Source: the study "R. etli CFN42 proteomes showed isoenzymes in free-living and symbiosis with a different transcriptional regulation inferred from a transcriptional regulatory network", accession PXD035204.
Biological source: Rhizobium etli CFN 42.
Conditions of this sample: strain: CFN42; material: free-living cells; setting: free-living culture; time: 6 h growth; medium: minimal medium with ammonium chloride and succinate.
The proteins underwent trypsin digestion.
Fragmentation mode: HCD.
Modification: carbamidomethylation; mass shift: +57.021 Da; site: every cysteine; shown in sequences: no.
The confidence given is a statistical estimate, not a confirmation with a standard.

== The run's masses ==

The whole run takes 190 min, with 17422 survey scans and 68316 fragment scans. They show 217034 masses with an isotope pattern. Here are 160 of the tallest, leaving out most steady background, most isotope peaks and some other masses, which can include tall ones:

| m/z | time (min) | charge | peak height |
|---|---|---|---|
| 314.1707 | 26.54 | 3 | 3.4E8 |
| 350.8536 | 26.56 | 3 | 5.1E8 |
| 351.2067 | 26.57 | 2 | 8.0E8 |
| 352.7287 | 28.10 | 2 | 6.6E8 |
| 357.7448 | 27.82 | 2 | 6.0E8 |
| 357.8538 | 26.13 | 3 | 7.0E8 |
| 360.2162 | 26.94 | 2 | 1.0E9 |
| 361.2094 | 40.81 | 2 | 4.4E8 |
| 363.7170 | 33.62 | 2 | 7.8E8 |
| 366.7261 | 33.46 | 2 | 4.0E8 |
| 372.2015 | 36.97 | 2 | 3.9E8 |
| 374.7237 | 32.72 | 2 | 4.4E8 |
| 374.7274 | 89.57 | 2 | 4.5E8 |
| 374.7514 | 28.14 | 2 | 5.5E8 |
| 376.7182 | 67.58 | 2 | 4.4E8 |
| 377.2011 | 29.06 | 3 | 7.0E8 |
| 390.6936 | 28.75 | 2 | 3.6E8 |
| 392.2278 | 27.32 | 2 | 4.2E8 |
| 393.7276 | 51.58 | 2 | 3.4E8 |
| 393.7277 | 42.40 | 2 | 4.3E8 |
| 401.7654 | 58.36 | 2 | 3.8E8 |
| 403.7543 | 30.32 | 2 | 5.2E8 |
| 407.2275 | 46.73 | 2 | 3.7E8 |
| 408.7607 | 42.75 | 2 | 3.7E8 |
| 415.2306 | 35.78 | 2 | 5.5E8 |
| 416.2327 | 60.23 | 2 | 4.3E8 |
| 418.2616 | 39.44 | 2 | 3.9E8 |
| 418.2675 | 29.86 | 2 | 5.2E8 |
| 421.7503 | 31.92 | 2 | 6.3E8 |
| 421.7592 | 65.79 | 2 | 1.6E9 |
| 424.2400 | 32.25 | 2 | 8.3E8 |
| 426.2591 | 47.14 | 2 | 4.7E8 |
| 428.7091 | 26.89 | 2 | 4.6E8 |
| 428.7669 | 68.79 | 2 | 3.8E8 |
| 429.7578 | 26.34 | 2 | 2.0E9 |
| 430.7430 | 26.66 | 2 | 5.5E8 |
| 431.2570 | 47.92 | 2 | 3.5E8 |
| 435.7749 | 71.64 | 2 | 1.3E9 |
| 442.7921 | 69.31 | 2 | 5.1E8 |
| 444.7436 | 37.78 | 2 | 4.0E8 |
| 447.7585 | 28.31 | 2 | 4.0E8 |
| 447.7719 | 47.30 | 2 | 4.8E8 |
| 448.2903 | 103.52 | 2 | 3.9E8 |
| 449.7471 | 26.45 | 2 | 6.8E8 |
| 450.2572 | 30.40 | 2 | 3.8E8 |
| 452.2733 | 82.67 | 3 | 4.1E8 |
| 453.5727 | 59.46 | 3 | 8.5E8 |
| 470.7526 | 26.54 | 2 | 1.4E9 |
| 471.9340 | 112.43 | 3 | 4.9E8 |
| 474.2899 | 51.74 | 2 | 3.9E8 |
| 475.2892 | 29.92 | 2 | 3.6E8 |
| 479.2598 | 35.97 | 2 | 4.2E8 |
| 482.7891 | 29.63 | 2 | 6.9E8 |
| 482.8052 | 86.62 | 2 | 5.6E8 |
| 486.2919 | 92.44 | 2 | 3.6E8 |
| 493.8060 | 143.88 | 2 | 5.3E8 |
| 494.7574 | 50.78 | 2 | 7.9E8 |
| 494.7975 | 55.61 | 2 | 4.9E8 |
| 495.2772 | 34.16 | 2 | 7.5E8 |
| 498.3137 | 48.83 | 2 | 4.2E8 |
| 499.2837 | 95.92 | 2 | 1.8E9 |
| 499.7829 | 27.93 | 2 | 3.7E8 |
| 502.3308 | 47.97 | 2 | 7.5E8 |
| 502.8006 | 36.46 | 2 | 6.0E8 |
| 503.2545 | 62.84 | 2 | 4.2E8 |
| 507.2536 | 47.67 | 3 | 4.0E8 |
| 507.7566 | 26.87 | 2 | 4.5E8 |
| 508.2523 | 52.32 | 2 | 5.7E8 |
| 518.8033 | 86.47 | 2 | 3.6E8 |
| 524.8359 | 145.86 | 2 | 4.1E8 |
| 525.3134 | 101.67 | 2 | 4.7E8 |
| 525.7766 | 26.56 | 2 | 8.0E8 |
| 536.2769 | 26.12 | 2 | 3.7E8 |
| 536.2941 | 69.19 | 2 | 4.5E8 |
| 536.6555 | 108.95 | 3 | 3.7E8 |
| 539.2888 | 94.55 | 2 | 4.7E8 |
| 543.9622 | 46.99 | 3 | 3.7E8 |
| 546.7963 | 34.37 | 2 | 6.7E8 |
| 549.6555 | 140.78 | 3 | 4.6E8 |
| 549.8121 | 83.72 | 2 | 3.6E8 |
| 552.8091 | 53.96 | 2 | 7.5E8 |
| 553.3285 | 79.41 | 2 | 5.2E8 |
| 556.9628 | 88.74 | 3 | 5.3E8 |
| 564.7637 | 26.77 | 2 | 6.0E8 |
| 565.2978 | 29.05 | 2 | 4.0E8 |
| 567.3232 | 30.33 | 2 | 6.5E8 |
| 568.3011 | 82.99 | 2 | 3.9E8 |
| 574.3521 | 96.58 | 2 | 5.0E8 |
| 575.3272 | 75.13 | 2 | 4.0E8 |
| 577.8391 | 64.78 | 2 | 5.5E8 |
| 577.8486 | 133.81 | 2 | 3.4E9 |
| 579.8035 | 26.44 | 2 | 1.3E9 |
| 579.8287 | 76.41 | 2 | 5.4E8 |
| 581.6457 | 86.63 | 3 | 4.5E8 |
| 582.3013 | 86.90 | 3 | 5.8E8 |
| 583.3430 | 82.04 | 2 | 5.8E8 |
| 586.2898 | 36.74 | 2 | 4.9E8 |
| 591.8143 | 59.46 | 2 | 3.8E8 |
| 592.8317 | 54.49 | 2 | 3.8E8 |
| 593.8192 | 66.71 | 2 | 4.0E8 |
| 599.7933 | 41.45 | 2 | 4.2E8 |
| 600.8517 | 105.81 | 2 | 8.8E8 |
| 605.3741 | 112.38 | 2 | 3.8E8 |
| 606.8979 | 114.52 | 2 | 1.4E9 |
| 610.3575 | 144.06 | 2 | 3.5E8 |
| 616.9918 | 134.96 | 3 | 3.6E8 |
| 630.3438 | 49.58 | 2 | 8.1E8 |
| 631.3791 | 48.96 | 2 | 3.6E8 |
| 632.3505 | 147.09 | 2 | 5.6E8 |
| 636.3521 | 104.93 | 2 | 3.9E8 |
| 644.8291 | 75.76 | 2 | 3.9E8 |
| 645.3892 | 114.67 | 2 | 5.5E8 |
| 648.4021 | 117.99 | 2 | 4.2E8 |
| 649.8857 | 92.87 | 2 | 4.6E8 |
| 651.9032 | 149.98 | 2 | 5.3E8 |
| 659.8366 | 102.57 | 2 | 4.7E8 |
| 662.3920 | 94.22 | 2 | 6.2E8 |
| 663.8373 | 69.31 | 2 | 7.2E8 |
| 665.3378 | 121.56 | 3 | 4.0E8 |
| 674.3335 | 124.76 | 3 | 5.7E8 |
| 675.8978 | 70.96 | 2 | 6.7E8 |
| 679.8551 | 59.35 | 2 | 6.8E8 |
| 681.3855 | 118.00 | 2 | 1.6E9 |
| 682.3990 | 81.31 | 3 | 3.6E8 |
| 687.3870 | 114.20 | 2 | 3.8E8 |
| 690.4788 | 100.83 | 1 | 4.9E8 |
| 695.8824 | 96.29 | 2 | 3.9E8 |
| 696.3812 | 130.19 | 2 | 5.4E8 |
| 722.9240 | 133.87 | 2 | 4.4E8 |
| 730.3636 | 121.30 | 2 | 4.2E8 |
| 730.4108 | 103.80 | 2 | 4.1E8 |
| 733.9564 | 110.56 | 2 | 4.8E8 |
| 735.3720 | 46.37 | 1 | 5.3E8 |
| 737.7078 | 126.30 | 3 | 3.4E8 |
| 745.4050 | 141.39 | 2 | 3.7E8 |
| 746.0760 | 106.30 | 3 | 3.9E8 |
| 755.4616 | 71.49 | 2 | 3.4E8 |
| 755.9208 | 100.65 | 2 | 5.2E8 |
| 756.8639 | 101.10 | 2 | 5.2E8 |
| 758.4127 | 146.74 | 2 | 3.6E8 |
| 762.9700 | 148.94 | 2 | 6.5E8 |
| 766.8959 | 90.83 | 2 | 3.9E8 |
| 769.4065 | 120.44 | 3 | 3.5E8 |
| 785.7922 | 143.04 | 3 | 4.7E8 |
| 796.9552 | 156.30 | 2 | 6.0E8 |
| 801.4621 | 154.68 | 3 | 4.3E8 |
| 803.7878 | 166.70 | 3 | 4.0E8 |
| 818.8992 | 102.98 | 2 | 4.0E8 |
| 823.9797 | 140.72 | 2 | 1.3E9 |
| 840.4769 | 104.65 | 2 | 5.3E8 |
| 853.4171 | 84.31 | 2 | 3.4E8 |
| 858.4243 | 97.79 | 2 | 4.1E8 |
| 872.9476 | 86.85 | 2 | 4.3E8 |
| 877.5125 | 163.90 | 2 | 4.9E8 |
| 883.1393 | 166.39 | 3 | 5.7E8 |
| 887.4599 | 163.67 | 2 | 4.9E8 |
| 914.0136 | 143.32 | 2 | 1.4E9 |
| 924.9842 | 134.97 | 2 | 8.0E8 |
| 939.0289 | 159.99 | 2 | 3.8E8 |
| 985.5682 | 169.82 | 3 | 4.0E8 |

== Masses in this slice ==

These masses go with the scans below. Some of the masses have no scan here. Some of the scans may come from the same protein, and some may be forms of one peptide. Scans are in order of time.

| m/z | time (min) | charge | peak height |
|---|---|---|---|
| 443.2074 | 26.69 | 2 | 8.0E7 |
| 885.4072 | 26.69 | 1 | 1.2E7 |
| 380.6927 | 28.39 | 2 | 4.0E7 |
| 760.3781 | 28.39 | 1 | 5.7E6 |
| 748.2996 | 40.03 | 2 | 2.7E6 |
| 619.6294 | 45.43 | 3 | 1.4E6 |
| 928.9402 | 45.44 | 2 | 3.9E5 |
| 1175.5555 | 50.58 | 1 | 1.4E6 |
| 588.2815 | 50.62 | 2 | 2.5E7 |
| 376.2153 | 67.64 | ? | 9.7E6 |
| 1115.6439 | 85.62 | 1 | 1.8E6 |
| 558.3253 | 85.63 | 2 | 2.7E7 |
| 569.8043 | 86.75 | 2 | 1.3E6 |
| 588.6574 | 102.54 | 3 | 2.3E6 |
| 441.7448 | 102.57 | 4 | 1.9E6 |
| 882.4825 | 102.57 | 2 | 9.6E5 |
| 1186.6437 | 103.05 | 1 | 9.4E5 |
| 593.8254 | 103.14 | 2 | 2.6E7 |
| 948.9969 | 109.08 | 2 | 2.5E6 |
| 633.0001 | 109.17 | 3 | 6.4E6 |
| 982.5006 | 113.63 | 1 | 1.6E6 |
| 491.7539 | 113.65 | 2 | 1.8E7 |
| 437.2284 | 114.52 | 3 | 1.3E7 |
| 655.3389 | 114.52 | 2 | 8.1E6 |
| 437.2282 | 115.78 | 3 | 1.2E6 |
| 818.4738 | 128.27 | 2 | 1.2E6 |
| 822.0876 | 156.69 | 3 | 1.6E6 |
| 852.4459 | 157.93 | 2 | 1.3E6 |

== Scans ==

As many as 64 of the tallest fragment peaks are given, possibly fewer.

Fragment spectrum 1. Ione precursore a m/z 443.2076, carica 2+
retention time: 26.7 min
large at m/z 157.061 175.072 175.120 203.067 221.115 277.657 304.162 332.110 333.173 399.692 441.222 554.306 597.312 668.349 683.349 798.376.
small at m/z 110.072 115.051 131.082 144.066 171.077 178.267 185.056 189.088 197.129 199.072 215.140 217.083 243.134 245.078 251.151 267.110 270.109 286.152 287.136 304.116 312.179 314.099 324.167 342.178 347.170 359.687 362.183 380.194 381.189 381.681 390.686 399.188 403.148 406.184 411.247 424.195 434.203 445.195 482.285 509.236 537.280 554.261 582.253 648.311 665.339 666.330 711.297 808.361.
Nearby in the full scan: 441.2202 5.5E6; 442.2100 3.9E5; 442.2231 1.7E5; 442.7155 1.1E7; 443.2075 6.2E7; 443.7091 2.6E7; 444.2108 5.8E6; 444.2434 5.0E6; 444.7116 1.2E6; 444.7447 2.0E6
Suggested sequence: SDELHER - very high, 99%
From: Probable phosphate transporter (Pit) regulator protein (RHE_CH00947, Q2KBM8)
Ion assignments:
y1 +R	175.120
y2 +E	304.162
y3 +H	441.222
y4 +L	554.306
y4^2	277.657
y5 +E	683.349
y5^2	342.178
y6 +D	798.376
y6^2	399.692
b2 +SD	203.067
b3 +E	332.110
b4 +L	445.195
b5 +H	582.253
b6 +E	711.297
y2-H2O	286.152
y2-NH3	287.136
y3-NH3	424.195
y4-NH3	537.280
y5-H2O	665.339
y5-H2O^2	333.173
y6-H2O^2	390.686
b2-H2O	185.056
b3-H2O	314.099
a2	175.072
a3	304.116
a5	554.261
p-H2O^2	434.203
int EL-CO	215.140
int DE-CO	217.083
int EL	243.134
int DE	245.078
int LH	251.151
int HE	267.110
int ELH-H2O	362.183
int ELH	380.194
int ELHE	509.236
immonium H	110.072

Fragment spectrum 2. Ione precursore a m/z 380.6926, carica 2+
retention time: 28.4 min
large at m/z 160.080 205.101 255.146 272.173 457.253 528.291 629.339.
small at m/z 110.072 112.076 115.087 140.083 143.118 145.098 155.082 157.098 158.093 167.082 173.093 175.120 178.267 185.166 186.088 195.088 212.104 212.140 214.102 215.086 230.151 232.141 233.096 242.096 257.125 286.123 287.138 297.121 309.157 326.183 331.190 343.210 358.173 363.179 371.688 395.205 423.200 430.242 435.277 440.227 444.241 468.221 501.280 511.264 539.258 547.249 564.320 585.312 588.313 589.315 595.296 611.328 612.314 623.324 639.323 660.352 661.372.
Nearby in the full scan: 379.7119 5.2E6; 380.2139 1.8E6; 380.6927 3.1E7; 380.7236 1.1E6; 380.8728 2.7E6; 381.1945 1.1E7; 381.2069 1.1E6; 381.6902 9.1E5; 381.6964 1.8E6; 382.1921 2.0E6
Suggested sequence: MTANAPR - very high, 99%
From: Probable phosphate transporter (Pit) regulator protein (RHE_CH00947, Q2KBM8)
Ion assignments:
y1 +R	175.120
y2 +P	272.173
y3 +A	343.210
y4 +N	457.253
y5 +A	528.291
y6 +T	629.339
b2 +MT	233.096
y1-NH3	158.093
y2-NH3	255.146
y3-NH3	326.183
y4-NH3	440.227
y5-NH3	511.264
y6-H2O	611.328
y6-NH3	612.314
b2-H2O	215.086
b3-H2O	286.123
a2	205.101
p-H2O^2	371.688
int TA-CO	145.098
int TA-H2O	155.082
int TA	173.093
int AN	186.088
int ANA	257.125
int TAN	287.138
int TANA	358.173

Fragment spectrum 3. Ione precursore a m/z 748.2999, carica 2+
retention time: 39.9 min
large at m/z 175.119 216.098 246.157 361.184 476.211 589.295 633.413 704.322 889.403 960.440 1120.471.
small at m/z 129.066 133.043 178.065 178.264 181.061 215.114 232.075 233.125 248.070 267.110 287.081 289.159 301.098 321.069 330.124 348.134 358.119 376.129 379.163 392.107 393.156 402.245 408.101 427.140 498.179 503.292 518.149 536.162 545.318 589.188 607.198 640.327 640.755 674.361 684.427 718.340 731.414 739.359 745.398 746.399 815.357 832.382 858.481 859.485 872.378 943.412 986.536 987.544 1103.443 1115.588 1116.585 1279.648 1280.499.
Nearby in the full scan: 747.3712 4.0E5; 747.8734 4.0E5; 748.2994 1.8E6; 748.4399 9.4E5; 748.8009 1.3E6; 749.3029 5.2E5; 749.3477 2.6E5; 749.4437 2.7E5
Suggested sequence: AGSCCAGQDIDDAR - very high, 99%
From: tRNA-specific 2-thiouridylase MnmA (mnmA, Q2K4M8)
Ion assignments:
y1 +R	175.119
y2 +A	246.157
y3 +D	361.184
y4 +D	476.211
y5 +I	589.295
y6 +D	704.322
y7 +Q	832.382
y8 +G	889.403
y9 +A	960.440
y10 +C	1120.471
y11 +C	1280.499
y11^2	640.755
b2 +AG	129.066
b3 +S	216.098
b4 +C	376.129
b5 +C	536.162
b6 +A	607.198
y7-NH3	815.357
y8-NH3	872.378
y9-NH3	943.412
y10-NH3	1103.443
b4-H2O	358.119
b5-H2O	518.149
b6-H2O	589.188
a4	348.134
int CA	232.075
int SC	248.070
int CC	321.069
int CCA	392.107
int SCC	408.101
immonium C(cam)	133.043

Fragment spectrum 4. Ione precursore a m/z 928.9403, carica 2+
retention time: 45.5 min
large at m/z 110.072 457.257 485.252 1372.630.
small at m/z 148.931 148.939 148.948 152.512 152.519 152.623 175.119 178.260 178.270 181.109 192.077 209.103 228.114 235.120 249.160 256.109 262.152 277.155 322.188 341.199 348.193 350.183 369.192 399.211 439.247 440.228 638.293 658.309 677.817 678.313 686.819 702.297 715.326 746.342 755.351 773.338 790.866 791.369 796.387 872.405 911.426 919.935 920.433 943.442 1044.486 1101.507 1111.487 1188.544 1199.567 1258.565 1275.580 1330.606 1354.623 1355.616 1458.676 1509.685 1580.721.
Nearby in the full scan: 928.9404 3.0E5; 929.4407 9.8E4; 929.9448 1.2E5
Suggested sequence: YLAHPSSGTAVDMQHSR - very high, 99%
From: diguanylate cyclase (RHE_CH04102, Q2K2U1)
Ion assignments:
y1 +R	175.119
y2 +S	262.152
y3 +H	399.211
y5 +MQ	658.309
y6 +D	773.338
y7 +V	872.405
y8 +A	943.442
y9 +T	1044.486
y10 +G	1101.507
y11 +S	1188.544
y12 +S	1275.580
y12^2	638.293
y13 +P	1372.630
y13^2	686.819
y14 +H	1509.685
y14^2	755.351
y15 +A	1580.721
y15^2	790.866
b2 +YL	277.155
b3 +A	348.193
b4 +H	485.252
b12	1199.567
b13 +M	1330.606
b14 +Q	1458.676
y13-H2O	1354.623
y13-NH3	1355.616
y13-H2O^2	677.817
y14-H2O^2	746.342
a2	249.160
a4	457.257
p-H2O^2	919.935
p-NH3^2	920.433
int AH-CO	181.109
int AH	209.103
int HP	235.120
int LAH	322.188
immonium H	110.072
y13-H2O^2 M+1	678.313

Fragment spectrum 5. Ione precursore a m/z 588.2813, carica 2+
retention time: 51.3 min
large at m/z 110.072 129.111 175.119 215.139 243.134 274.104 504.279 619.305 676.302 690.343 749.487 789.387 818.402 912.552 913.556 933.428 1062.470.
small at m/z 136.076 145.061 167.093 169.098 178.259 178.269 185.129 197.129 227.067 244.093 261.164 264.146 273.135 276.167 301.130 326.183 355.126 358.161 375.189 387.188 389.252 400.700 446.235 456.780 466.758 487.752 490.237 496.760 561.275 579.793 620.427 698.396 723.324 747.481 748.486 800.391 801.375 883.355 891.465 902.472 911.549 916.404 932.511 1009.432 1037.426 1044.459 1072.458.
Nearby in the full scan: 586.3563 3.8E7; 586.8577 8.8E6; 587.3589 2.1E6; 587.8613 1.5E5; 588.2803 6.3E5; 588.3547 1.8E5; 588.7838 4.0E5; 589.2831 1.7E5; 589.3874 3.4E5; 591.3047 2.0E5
Suggested sequence: LEDQADDITR - very high, 99%
From: Probable phosphate transporter (Pit) regulator protein (RHE_CH00947, Q2KBM8)
Ion assignments:
y1 +R	175.119
y2 +T	276.167
y3 +I	389.252
y4 +D	504.279
y5 +D	619.305
y6 +A	690.343
y7 +Q	818.402
y8 +D	933.428
y9 +E	1062.470
b2 +LE	243.134
b3 +D	358.161
y7-H2O	800.391
y7-NH3	801.375
y7-H2O^2	400.700
y8-NH3	916.404
y9-H2O	1044.459
a2	215.139
int DQ	244.093

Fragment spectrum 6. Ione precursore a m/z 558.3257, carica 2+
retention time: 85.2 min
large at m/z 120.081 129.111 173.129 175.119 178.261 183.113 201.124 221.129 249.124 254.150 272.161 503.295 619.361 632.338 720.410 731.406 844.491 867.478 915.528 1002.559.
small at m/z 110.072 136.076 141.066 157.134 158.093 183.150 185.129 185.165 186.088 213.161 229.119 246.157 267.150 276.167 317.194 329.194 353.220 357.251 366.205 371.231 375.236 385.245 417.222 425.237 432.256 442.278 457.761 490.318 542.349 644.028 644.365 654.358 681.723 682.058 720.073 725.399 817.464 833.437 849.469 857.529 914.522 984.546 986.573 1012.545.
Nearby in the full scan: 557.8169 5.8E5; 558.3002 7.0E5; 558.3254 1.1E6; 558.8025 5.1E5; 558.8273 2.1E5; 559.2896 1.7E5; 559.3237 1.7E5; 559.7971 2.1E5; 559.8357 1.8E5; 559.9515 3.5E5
Suggested sequence: LSAIVEQVTR - very high, 99%
From: Probable phosphate transporter (Pit) regulator protein (RHE_CH00947, Q2KBM8)
Ion assignments:
y1 +R	175.119
y2 +T	276.167
y3 +V	375.236
y4 +Q	503.295
y5 +E	632.338
y6 +V	731.406
y6^2	366.205
y7 +I	844.491
y8 +A	915.528
y9 +S	1002.559
b2 +LS	201.124
b3 +A	272.161
b4 +I	385.245
y1-NH3	158.093
y9-H2O	984.546
b2-H2O	183.113
b3-H2O	254.150
a2	173.129
a4	357.251
int AI-CO	157.134
int AI	185.129
int IV-CO	185.165
int IV	213.161
int VE	229.119
int SAIV	371.231

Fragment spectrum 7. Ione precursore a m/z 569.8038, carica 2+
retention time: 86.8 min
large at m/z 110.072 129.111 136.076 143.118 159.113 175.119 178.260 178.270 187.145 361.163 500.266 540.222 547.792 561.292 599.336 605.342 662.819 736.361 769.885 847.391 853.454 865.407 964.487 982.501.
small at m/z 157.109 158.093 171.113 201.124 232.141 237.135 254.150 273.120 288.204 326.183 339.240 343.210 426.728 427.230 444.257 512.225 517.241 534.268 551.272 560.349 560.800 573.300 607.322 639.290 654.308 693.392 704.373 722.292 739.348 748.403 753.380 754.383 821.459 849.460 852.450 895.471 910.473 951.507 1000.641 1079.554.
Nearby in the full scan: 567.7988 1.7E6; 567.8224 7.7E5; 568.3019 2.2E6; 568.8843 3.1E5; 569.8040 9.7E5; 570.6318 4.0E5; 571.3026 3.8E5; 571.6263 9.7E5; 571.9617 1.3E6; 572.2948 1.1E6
Suggested sequence: RSFITPFDR - very high, 99%
From: Probable phosphate transporter (Pit) regulator protein (RHE_CH00947, Q2KBM8)
Ion assignments:
y1 +R	175.119
y4 +PFD	534.268
y6 +IT	748.403
y7 +F	895.471
y8 +S	982.501
b5	605.342
b7 +PF	849.460
b8 +D	964.487
y1-H2O	157.109
y1-NH3	158.093
y2-NH3	273.120
y4-NH3	517.241
p-H2O^2	560.800
p-NH3^2	561.292

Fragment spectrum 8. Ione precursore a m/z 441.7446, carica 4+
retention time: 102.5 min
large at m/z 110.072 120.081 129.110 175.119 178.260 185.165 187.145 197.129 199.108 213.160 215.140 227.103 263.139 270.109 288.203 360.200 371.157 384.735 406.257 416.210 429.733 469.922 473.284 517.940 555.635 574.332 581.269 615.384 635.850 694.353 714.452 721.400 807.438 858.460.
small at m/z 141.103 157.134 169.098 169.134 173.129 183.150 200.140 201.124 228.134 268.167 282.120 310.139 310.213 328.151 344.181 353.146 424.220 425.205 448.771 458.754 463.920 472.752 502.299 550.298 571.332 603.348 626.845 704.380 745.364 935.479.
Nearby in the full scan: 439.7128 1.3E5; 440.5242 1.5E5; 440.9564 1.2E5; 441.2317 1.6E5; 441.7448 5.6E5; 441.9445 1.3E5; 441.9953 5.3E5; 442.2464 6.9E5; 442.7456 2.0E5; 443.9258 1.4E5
Suggested sequence: VLGSHEGILHFTIGQR - very high, 99%
From: tRNA-specific 2-thiouridylase MnmA (mnmA, Q2K4M8)
Ion assignments:
y1 +R	175.119
y3 +GQ	360.200
y4 +I	473.284
y5 +T	574.332
y6 +F	721.400
y7 +H	858.460
y7^2	429.733
y10^2 +GIL	571.332
y11^2 +E	635.850
y12^2 +H	704.380
y12^3	469.922
y14^3 +GS	517.940
y15^3 +L	555.635
b2 +VL	213.160
y11-H2O^2	626.845
a2	185.165
int TI-CO	187.145
int TI-H2O	197.129
int TI	215.140
int GSH	282.120
immonium H	110.072
immonium F	120.081

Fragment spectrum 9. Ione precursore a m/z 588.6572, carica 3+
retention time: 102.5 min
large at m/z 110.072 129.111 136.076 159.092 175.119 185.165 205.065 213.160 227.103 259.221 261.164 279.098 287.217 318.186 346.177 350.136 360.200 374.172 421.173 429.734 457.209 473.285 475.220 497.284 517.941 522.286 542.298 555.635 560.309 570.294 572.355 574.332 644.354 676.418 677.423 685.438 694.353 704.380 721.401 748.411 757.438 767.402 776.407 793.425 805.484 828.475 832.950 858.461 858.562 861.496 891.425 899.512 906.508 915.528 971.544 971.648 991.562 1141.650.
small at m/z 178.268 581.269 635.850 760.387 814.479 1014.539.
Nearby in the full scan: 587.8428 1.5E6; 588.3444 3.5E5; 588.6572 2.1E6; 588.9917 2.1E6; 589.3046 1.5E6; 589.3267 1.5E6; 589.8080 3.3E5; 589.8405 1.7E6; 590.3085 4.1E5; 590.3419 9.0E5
Same neutral mass as scan 8, at another charge and at about the same time. Shared peaks include scan 8's y5, y6, y7, y7^2, y11^2, y12^2, y14^3 and y15^3.
Suggested sequence: VLGSHEGILHFTIGQR - very high, 99%
From: tRNA-specific 2-thiouridylase MnmA (mnmA, Q2K4M8)
Ion assignments:
y1 +R	175.119
y3 +GQ	360.200
y4 +I	473.285
y5 +T	574.332
y6 +F	721.401
y7 +H	858.461
y7^2	429.734
y8 +L	971.544
y10 +GI	1141.650
y11^2 +E	635.850
y12^2 +H	704.380
y14^2 +GS	776.407
y14^3	517.941
y15^2 +L	832.950
y15^3	555.635
b2 +VL	213.160
b8	793.425
b9 +L	906.508
b10^2 +H	522.286
y14-H2O^2	767.402
a2	185.165
immonium H	110.072

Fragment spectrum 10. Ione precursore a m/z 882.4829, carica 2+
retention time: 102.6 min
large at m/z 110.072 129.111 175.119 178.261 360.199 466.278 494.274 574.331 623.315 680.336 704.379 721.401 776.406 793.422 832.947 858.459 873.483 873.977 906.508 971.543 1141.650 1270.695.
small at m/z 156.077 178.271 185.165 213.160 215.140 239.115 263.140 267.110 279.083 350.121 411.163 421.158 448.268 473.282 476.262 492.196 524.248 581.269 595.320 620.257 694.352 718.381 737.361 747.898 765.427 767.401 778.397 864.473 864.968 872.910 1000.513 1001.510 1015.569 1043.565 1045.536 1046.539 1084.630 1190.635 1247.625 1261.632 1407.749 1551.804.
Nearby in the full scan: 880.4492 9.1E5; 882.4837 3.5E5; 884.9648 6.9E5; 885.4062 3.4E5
Same neutral mass as scan 9, in a different charge state and at about the same time. Recurring here: scan 9's y5, y6, y7, y8, y10, y12^2, y14^2 and y15^2.
Suggested sequence: VLGSHEGILHFTIGQR - very high, 99%
From: tRNA-specific 2-thiouridylase MnmA (mnmA, Q2K4M8)
Ion assignments:
y1 +R	175.119
y3 +GQ	360.199
y4 +I	473.282
y5 +T	574.331
y6 +F	721.401
y7 +H	858.459
y8 +L	971.543
y9 +I	1084.630
y10 +G	1141.650
y11 +E	1270.695
y12 +H	1407.749
y12^2	704.379
y13^2 +S	747.898
y14 +G	1551.804
y14^2	776.406
y15^2 +L	832.947
b2 +VL	213.160
b5 +GSH	494.274
b6 +E	623.315
b7 +G	680.336
b8 +I	793.422
b9 +L	906.508
b10 +H	1043.565
b11 +F	1190.635
y14-H2O^2	767.401
b5-H2O	476.262
a2	185.165
a5	466.278
a6	595.320
a8	765.427
a10	1015.569
p-H2O^2	873.483
p-NH3^2	873.977
int TI	215.140
int HE-CO	239.115
int HE	267.110
int GSHE	411.163
immonium H	110.072

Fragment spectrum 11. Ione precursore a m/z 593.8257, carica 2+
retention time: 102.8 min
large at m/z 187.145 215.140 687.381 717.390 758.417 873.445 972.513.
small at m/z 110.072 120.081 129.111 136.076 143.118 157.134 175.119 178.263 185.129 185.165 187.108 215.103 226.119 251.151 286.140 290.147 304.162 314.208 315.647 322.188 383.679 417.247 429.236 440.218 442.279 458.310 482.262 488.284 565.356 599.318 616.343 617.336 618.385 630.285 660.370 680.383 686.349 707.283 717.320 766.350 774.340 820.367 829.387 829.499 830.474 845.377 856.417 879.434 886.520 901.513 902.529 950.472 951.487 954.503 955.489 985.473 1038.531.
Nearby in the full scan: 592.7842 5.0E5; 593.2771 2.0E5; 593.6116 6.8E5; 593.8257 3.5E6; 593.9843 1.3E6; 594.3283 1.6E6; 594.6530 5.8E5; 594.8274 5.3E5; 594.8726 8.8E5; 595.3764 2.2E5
Suggested sequence: TIVDAAQALER - very high, 99%
From: Probable phosphate transporter (Pit) regulator protein (RHE_CH00947, Q2KBM8)
Ion assignments:
y1 +R	175.119
y2 +E	304.162
y3 +L	417.247
y4 +A	488.284
y5 +Q	616.343
y6 +A	687.381
y7 +A	758.417
y8 +D	873.445
y9 +V	972.513
b2 +TI	215.140
b3 +V	314.208
b4 +D	429.236
y5-NH3	599.318
y8-NH3	856.417
y9-H2O	954.503
y9-NH3	955.489
b5-H2O	482.262
a2	187.145
int AL-CO	157.134
int AL	185.129
int VD-CO	187.108
int VD	215.103
int VDA	286.140
Likely interfering peptide: LHAAGNSDLAIGSDGLIR/3 at m/z 593.98, with b2 251.151, b3 322.188, y4 458.310, y6 660.370, y7 717.390, b8 766.350, y8 830.474, b9 879.434, y9 901.513, b10 950.472

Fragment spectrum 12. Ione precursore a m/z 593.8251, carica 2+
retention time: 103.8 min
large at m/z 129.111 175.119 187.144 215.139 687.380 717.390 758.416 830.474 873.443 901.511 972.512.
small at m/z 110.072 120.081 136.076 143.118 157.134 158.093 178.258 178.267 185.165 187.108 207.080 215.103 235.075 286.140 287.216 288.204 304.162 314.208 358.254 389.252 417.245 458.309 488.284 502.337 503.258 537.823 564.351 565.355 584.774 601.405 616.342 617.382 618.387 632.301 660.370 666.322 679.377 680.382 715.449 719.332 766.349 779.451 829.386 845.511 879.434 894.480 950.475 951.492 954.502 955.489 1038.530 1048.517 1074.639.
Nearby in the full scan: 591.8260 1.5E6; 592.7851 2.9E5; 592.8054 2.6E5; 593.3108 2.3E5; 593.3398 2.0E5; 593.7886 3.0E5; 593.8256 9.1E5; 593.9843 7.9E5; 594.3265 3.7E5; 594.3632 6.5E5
Same precursor as scan 11. The peaks in common include that scan's y2, y3, y4, y5, y6, y7, y8 and y9.
Suggested sequence: TIVDAAQALER - very high, 99%
From: Probable phosphate transporter (Pit) regulator protein (RHE_CH00947, Q2KBM8)
Ion assignments:
y1 +R	175.119
y2 +E	304.162
y3 +L	417.245
y4 +A	488.284
y5 +Q	616.342
y6 +A	687.380
y7 +A	758.416
y8 +D	873.443
y9 +V	972.512
b2 +TI	215.139
b3 +V	314.208
y1-NH3	158.093
y9-H2O	954.502
y9-NH3	955.489
a2	187.144
int VD-CO	187.108
int VD	215.103
int VDA	286.140

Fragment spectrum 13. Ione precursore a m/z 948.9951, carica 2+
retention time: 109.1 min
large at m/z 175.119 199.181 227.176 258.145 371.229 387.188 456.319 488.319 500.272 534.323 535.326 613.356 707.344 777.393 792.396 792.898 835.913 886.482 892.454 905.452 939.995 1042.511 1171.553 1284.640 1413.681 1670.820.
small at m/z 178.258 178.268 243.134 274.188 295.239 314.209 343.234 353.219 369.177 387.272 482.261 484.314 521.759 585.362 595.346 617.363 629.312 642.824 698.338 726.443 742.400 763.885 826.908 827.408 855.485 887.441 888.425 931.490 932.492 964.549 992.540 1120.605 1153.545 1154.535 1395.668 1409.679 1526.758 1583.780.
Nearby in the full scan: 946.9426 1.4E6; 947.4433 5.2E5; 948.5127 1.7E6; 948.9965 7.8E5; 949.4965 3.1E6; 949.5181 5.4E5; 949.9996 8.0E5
Suggested sequence: LLSGIEIEHQCETIVR - very high, 99%
From: Probable phosphate transporter (Pit) regulator protein (RHE_CH00947, Q2KBM8)
Ion assignments:
y1 +R	175.119
y2 +V	274.188
y3 +I	387.272
y4 +T	488.319
y5 +E	617.363
y6 +C	777.393
y7 +Q	905.452
y8 +H	1042.511
y8^2	521.759
y9 +E	1171.553
y10 +I	1284.640
y10^2	642.824
y11 +E	1413.681
y11^2	707.344
y12 +I	1526.758
y12^2	763.885
y13 +G	1583.780
y13^2	792.396
y14 +S	1670.820
y14^2	835.913
y15^2 +L	892.454
b2 +LL	227.176
b3 +S	314.209
b4 +G	371.229
b5 +I	484.314
b6 +E	613.356
b7 +I	726.443
b8 +E	855.485
b9 +H	992.540
b10 +Q	1120.605
b12 +CE	1409.679
y7-H2O	887.441
y7-NH3	888.425
y9-H2O	1153.545
y9-NH3	1154.535
y11-H2O	1395.668
y11-H2O^2	698.338
y14-H2O^2	826.908
y14-NH3^2	827.408
b4-H2O	353.219
b6-H2O	595.346
a2	199.181
a4	343.234
a5	456.319
a6	585.362
a9	964.549
p-H2O^2	939.995
int IE	243.134
int LSG	258.145
int SGIE	387.188
y13^2 M+1	792.898

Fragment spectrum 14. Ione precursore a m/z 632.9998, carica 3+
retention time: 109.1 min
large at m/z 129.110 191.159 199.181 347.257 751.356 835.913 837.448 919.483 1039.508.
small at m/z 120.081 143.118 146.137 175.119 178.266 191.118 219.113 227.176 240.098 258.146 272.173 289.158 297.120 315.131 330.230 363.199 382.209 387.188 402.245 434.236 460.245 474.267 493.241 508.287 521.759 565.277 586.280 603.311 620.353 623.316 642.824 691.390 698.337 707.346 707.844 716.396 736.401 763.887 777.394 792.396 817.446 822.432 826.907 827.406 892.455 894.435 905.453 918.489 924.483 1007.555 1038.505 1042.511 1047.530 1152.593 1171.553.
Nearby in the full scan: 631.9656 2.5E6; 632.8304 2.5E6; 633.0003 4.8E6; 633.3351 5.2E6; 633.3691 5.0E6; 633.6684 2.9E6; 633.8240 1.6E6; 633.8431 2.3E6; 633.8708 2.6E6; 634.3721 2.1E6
The same neutral mass as scan 13, in a different charge state and at about the same time. Shared peaks include that scan's y8^2, y9, y10^2, y11^2, y12^2, y13^2, y14^2 and y15^2.
Suggested sequence: LLSGIEIEHQCETIVR - very high, 99%
From: Probable phosphate transporter (Pit) regulator protein (RHE_CH00947, Q2KBM8)
Ion assignments:
y1 +R	175.119
y6	777.394
y7 +Q	905.453
y8 +H	1042.511
y8^2	521.759
y9 +E	1171.553
y9^2	586.280
y10^2 +I	642.824
y11^2 +E	707.346
y12^2 +I	763.887
y13^2 +G	792.396
y14^2 +S	835.913
y15^2 +L	892.455
b2 +LL	227.176
y11-H2O^2	698.337
y14-H2O^2	826.907
y14-NH3^2	827.406
a2	199.181
int LSG	258.146
int SGIE	387.188
y11^2 M+1	707.844

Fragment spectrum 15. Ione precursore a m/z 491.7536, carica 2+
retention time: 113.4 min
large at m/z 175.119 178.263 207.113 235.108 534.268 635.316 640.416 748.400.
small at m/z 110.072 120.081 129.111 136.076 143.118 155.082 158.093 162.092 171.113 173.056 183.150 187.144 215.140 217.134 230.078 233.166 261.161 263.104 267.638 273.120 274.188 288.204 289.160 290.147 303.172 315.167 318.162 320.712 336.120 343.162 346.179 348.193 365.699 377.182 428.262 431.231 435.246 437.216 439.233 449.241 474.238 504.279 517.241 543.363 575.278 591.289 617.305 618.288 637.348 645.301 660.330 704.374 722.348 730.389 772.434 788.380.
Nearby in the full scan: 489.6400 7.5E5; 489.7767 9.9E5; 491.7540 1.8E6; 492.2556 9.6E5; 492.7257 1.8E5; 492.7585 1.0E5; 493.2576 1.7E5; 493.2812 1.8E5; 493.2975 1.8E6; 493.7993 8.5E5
Compared with scan 7, the neutral mass is about 156.10 Da lighter. The peaks in common include scan 7's y1, y4 and y6. Moved by the same mass: that scan's b5 to 449.241 (b4 here).
Suggested sequence: SFITPFDR - very high, 99%
From: Probable phosphate transporter (Pit) regulator protein (RHE_CH00947, Q2KBM8)
Ion assignments:
y1 +R	175.119
y2 +D	290.147
y3 +F	437.216
y4 +P	534.268
y4^2	267.638
y5 +T	635.316
y5^2	318.162
y6 +I	748.400
b2 +SF	235.108
b3 +I	348.193
b4 +T	449.241
y1-NH3	158.093
y2-NH3	273.120
y4-NH3	517.241
y5-H2O	617.305
y5-NH3	618.288
y6-H2O	730.389
y6-H2O^2	365.699
y7-H2O^2	439.233
b4-H2O	431.231
a2	207.113
int IT-CO	187.144
int IT	215.140
int FI-CO	233.166
int FI	261.161
int FD	263.104
int TPF	346.179
immonium F	120.081
Likely interfering peptide: DGGIPGVVLR/2 at m/z 491.79, with b2 173.056, b3 230.078, y2 288.204, b4 343.162, y5 543.363, y6 640.416

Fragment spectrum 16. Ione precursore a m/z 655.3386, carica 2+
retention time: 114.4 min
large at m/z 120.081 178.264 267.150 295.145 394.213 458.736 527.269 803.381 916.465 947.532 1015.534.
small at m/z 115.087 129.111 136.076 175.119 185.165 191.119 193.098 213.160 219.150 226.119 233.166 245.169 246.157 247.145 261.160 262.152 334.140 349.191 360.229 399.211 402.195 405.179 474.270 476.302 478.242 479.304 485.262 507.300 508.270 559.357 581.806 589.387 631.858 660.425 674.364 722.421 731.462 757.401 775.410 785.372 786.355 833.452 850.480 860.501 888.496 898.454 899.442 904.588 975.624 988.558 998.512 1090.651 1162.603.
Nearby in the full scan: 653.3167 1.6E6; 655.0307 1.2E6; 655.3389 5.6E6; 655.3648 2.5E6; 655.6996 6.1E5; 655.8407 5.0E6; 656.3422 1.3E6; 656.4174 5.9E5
Suggested sequence: FFVLFEQHSR - very high, 99%
From: Probable phosphate transporter (Pit) regulator protein (RHE_CH00947, Q2KBM8)
Ion assignments:
y1 +R	175.119
y2 +S	262.152
y3 +H	399.211
y4 +Q	527.269
y6 +FE	803.381
y6^2	402.195
y7 +L	916.465
y7^2	458.736
y8 +V	1015.534
y8^2	508.270
y9 +F	1162.603
y9^2	581.806
b2 +FF	295.145
b3 +V	394.213
b4 +L	507.300
y6-H2O	785.372
y6-NH3	786.355
y7-H2O	898.454
y7-NH3	899.442
y8-NH3	998.512
a2	267.150
a4	479.304
int VL-CO	185.165
int VL	213.160
int FV-CO	219.150
int LF-CO	233.166
int FV	247.145
int LF	261.160
int FVL	360.229
int FEQ	405.179
immonium F	120.081
Likely interfering peptide: GYTRPVTLQPQYSLLAR/3 at m/z 655.03, with y2 246.157, b4 478.242, y5 559.357, b6 674.364, y6 722.421, b7 775.410, y7 850.480, b8 888.496, y8 947.532

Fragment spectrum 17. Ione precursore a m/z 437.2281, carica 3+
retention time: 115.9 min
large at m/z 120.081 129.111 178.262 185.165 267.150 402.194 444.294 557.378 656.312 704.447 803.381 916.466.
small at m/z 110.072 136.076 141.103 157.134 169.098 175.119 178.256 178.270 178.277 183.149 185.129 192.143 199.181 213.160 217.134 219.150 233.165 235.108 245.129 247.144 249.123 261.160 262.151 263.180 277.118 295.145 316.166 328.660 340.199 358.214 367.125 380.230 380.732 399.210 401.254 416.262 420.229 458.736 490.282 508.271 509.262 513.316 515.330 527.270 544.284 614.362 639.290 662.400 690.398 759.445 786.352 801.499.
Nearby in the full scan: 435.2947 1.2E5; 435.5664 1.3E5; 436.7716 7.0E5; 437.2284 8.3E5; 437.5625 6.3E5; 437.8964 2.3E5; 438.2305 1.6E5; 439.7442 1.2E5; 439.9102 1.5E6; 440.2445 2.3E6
Same neutral mass as scan 16, in a different charge state. Shared peaks include scan 16's y2, y3, y4, y6, y6^2, y7, y7^2 and y8^2.
Suggested sequence: FFVLFEQHSR - very high, 99%
From: Probable phosphate transporter (Pit) regulator protein (RHE_CH00947, Q2KBM8)
Ion assignments:
y1 +R	175.119
y2 +S	262.151
y3 +H	399.210
y4 +Q	527.270
y5 +E	656.312
y5^2	328.660
y6 +F	803.381
y6^2	402.194
y7 +L	916.466
y7^2	458.736
y8^2 +V	508.271
b2 +FF	295.145
y4-H2O	509.262
y5-NH3	639.290
y6-NH3	786.352
a2	267.150
int VL-CO	185.165
int VL	213.160
int FV-CO	219.150
int LF-CO	233.165
int FV	247.144
int FE-CO	249.123
int LF	261.160
int FE	277.118
immonium H	110.072
immonium F	120.081

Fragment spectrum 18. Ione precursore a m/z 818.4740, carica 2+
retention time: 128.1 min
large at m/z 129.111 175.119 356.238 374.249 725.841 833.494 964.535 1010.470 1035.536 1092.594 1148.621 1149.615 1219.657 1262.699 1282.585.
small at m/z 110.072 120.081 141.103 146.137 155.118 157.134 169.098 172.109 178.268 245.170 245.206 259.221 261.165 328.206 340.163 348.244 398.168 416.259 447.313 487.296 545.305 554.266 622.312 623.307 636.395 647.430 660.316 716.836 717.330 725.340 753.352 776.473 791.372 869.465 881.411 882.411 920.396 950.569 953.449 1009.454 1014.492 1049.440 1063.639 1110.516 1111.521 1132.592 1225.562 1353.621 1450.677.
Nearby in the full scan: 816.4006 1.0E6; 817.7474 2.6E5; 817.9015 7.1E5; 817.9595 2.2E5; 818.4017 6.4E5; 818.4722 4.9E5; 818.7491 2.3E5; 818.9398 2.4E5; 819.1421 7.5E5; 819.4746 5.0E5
Suggested sequence: unassigned

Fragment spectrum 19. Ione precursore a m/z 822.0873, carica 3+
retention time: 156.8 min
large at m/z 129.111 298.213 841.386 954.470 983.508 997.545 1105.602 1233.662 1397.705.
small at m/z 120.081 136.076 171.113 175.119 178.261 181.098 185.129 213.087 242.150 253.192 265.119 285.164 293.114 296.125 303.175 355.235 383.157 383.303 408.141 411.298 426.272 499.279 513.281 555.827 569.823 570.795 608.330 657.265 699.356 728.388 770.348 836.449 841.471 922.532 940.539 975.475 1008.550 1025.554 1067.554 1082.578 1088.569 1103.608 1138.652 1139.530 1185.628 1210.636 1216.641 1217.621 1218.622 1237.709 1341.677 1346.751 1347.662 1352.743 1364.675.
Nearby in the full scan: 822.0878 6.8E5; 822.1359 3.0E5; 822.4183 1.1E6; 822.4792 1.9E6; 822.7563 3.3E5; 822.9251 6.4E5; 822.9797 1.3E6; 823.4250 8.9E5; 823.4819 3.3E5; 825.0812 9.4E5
Suggested sequence: HGGEEFLALLPDSTPGNAAIVAER - high, 90%
From: diguanylate cyclase (RHE_CH04102, Q2K2U1)
Ion assignments:
y1 +R	175.119
y10	997.545
y10^2	499.279
y12 +ST	1185.628
y14 +PD	1397.705
y14^2	699.356
b6	657.265
b7 +L	770.348
b8 +A	841.386
b9 +L	954.470
b10 +L	1067.554
int LAL	298.213
int AAIV	355.235
int LALL	411.298
immonium F	120.081

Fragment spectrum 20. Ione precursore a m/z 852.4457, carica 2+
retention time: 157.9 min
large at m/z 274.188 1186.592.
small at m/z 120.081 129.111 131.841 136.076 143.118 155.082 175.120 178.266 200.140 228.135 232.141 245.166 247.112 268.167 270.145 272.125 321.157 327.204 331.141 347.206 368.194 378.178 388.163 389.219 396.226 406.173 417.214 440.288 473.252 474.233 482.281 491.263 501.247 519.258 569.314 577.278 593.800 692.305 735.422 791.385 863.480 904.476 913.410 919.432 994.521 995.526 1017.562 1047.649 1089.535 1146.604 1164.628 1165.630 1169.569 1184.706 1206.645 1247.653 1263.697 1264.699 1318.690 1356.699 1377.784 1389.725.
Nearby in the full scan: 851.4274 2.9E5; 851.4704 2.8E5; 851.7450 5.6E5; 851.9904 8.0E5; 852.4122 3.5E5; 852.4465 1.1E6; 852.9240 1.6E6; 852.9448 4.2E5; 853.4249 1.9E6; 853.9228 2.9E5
Suggested sequence: GGSIAATEILSEIDATR - high, 85%
From: diguanylate cyclase (RHE_CH04102, Q2K2U1)
Ion assignments:
y1 +R	175.120
y3 +AT	347.206
y7	791.385
y8 +L	904.476
y9 +I	1017.562
y10 +E	1146.604
y11 +T	1247.653
y12 +A	1318.690
y13 +A	1389.725
b5-H2O	368.194
Likely interfering peptide: GSGFGIPGIQVDGMDVR/2 at m/z 852.92, with y2 274.188, y3 389.219, b5 406.173, b6 519.258, y5 577.278, y6 692.305, y8 919.432, y10 1089.535, y11 1186.592, y13 1356.699

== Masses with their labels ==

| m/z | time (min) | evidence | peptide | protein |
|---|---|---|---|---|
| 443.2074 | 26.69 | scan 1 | SDELHER | Probable phosphate transporter (Pit) regulator protein (Q2KBM8) |
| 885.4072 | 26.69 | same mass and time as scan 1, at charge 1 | SDELHER | Probable phosphate transporter (Pit) regulator protein (Q2KBM8) |
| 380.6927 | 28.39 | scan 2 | MTANAPR | Probable phosphate transporter (Pit) regulator protein (Q2KBM8) |
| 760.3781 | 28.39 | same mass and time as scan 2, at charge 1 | MTANAPR | Probable phosphate transporter (Pit) regulator protein (Q2KBM8) |
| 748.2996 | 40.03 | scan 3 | AGSCCAGQDIDDAR | mnmA |
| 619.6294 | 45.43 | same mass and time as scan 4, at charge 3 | YLAHPSSGTAVDMQHSR | diguanylate cyclase (Q2K2U1) |
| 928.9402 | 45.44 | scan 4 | YLAHPSSGTAVDMQHSR | diguanylate cyclase (Q2K2U1) |
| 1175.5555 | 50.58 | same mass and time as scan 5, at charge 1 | LEDQADDITR | Probable phosphate transporter (Pit) regulator protein (Q2KBM8) |
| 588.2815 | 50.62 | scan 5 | LEDQADDITR | Probable phosphate transporter (Pit) regulator protein (Q2KBM8) |
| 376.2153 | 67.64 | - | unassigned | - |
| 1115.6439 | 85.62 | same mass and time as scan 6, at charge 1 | LSAIVEQVTR | Probable phosphate transporter (Pit) regulator protein (Q2KBM8) |
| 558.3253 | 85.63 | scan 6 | LSAIVEQVTR | Probable phosphate transporter (Pit) regulator protein (Q2KBM8) |
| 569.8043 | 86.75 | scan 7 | RSFITPFDR | Probable phosphate transporter (Pit) regulator protein (Q2KBM8) |
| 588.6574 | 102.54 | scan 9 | VLGSHEGILHFTIGQR | mnmA |
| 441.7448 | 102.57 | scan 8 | VLGSHEGILHFTIGQR | mnmA |
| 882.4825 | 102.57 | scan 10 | VLGSHEGILHFTIGQR | mnmA |
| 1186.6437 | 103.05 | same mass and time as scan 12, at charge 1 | TIVDAAQALER | Probable phosphate transporter (Pit) regulator protein (Q2KBM8) |
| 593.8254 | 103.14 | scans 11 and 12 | TIVDAAQALER | Probable phosphate transporter (Pit) regulator protein (Q2KBM8) |
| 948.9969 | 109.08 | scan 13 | LLSGIEIEHQCETIVR | Probable phosphate transporter (Pit) regulator protein (Q2KBM8) |
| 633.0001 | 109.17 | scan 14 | LLSGIEIEHQCETIVR | Probable phosphate transporter (Pit) regulator protein (Q2KBM8) |
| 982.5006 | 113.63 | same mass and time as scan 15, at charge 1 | SFITPFDR | Probable phosphate transporter (Pit) regulator protein (Q2KBM8) |
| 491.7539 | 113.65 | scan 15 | SFITPFDR | Probable phosphate transporter (Pit) regulator protein (Q2KBM8) |
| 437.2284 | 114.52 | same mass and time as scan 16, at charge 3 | FFVLFEQHSR | Probable phosphate transporter (Pit) regulator protein (Q2KBM8) |
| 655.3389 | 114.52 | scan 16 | FFVLFEQHSR | Probable phosphate transporter (Pit) regulator protein (Q2KBM8) |
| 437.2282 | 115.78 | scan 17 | FFVLFEQHSR | Probable phosphate transporter (Pit) regulator protein (Q2KBM8) |
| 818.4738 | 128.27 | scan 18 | unassigned | - |
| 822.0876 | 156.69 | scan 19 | HGGEEFLALLPDSTPGNAAIVAER | diguanylate cyclase (Q2K2U1) |
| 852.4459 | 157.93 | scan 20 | GGSIAATEILSEIDATR | diguanylate cyclase (Q2K2U1) |

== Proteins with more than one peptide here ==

- Scans 1, 2, 5, 6, 7, 11, 12, 13, 14, 15, 16 and 17: 9 peptides of Probable phosphate transporter (Pit) regulator protein (RHE_CH00947, Q2KBM8). These scans cover residues 15-61, 69-77, 137-153 and 158-164 of its 213 residues.
- Scans 3, 8, 9 and 10: 2 peptides of tRNA-specific 2-thiouridylase MnmA (mnmA, Q2K4M8). These scans cover residues 65-78 and 253-268 of its 408 residues.
- Scans 4, 19 and 20: 3 peptides of diguanylate cyclase (RHE_CH04102, Q2K2U1). These scans cover residues 52-68, 70-86 and 429-452 of its 539 residues.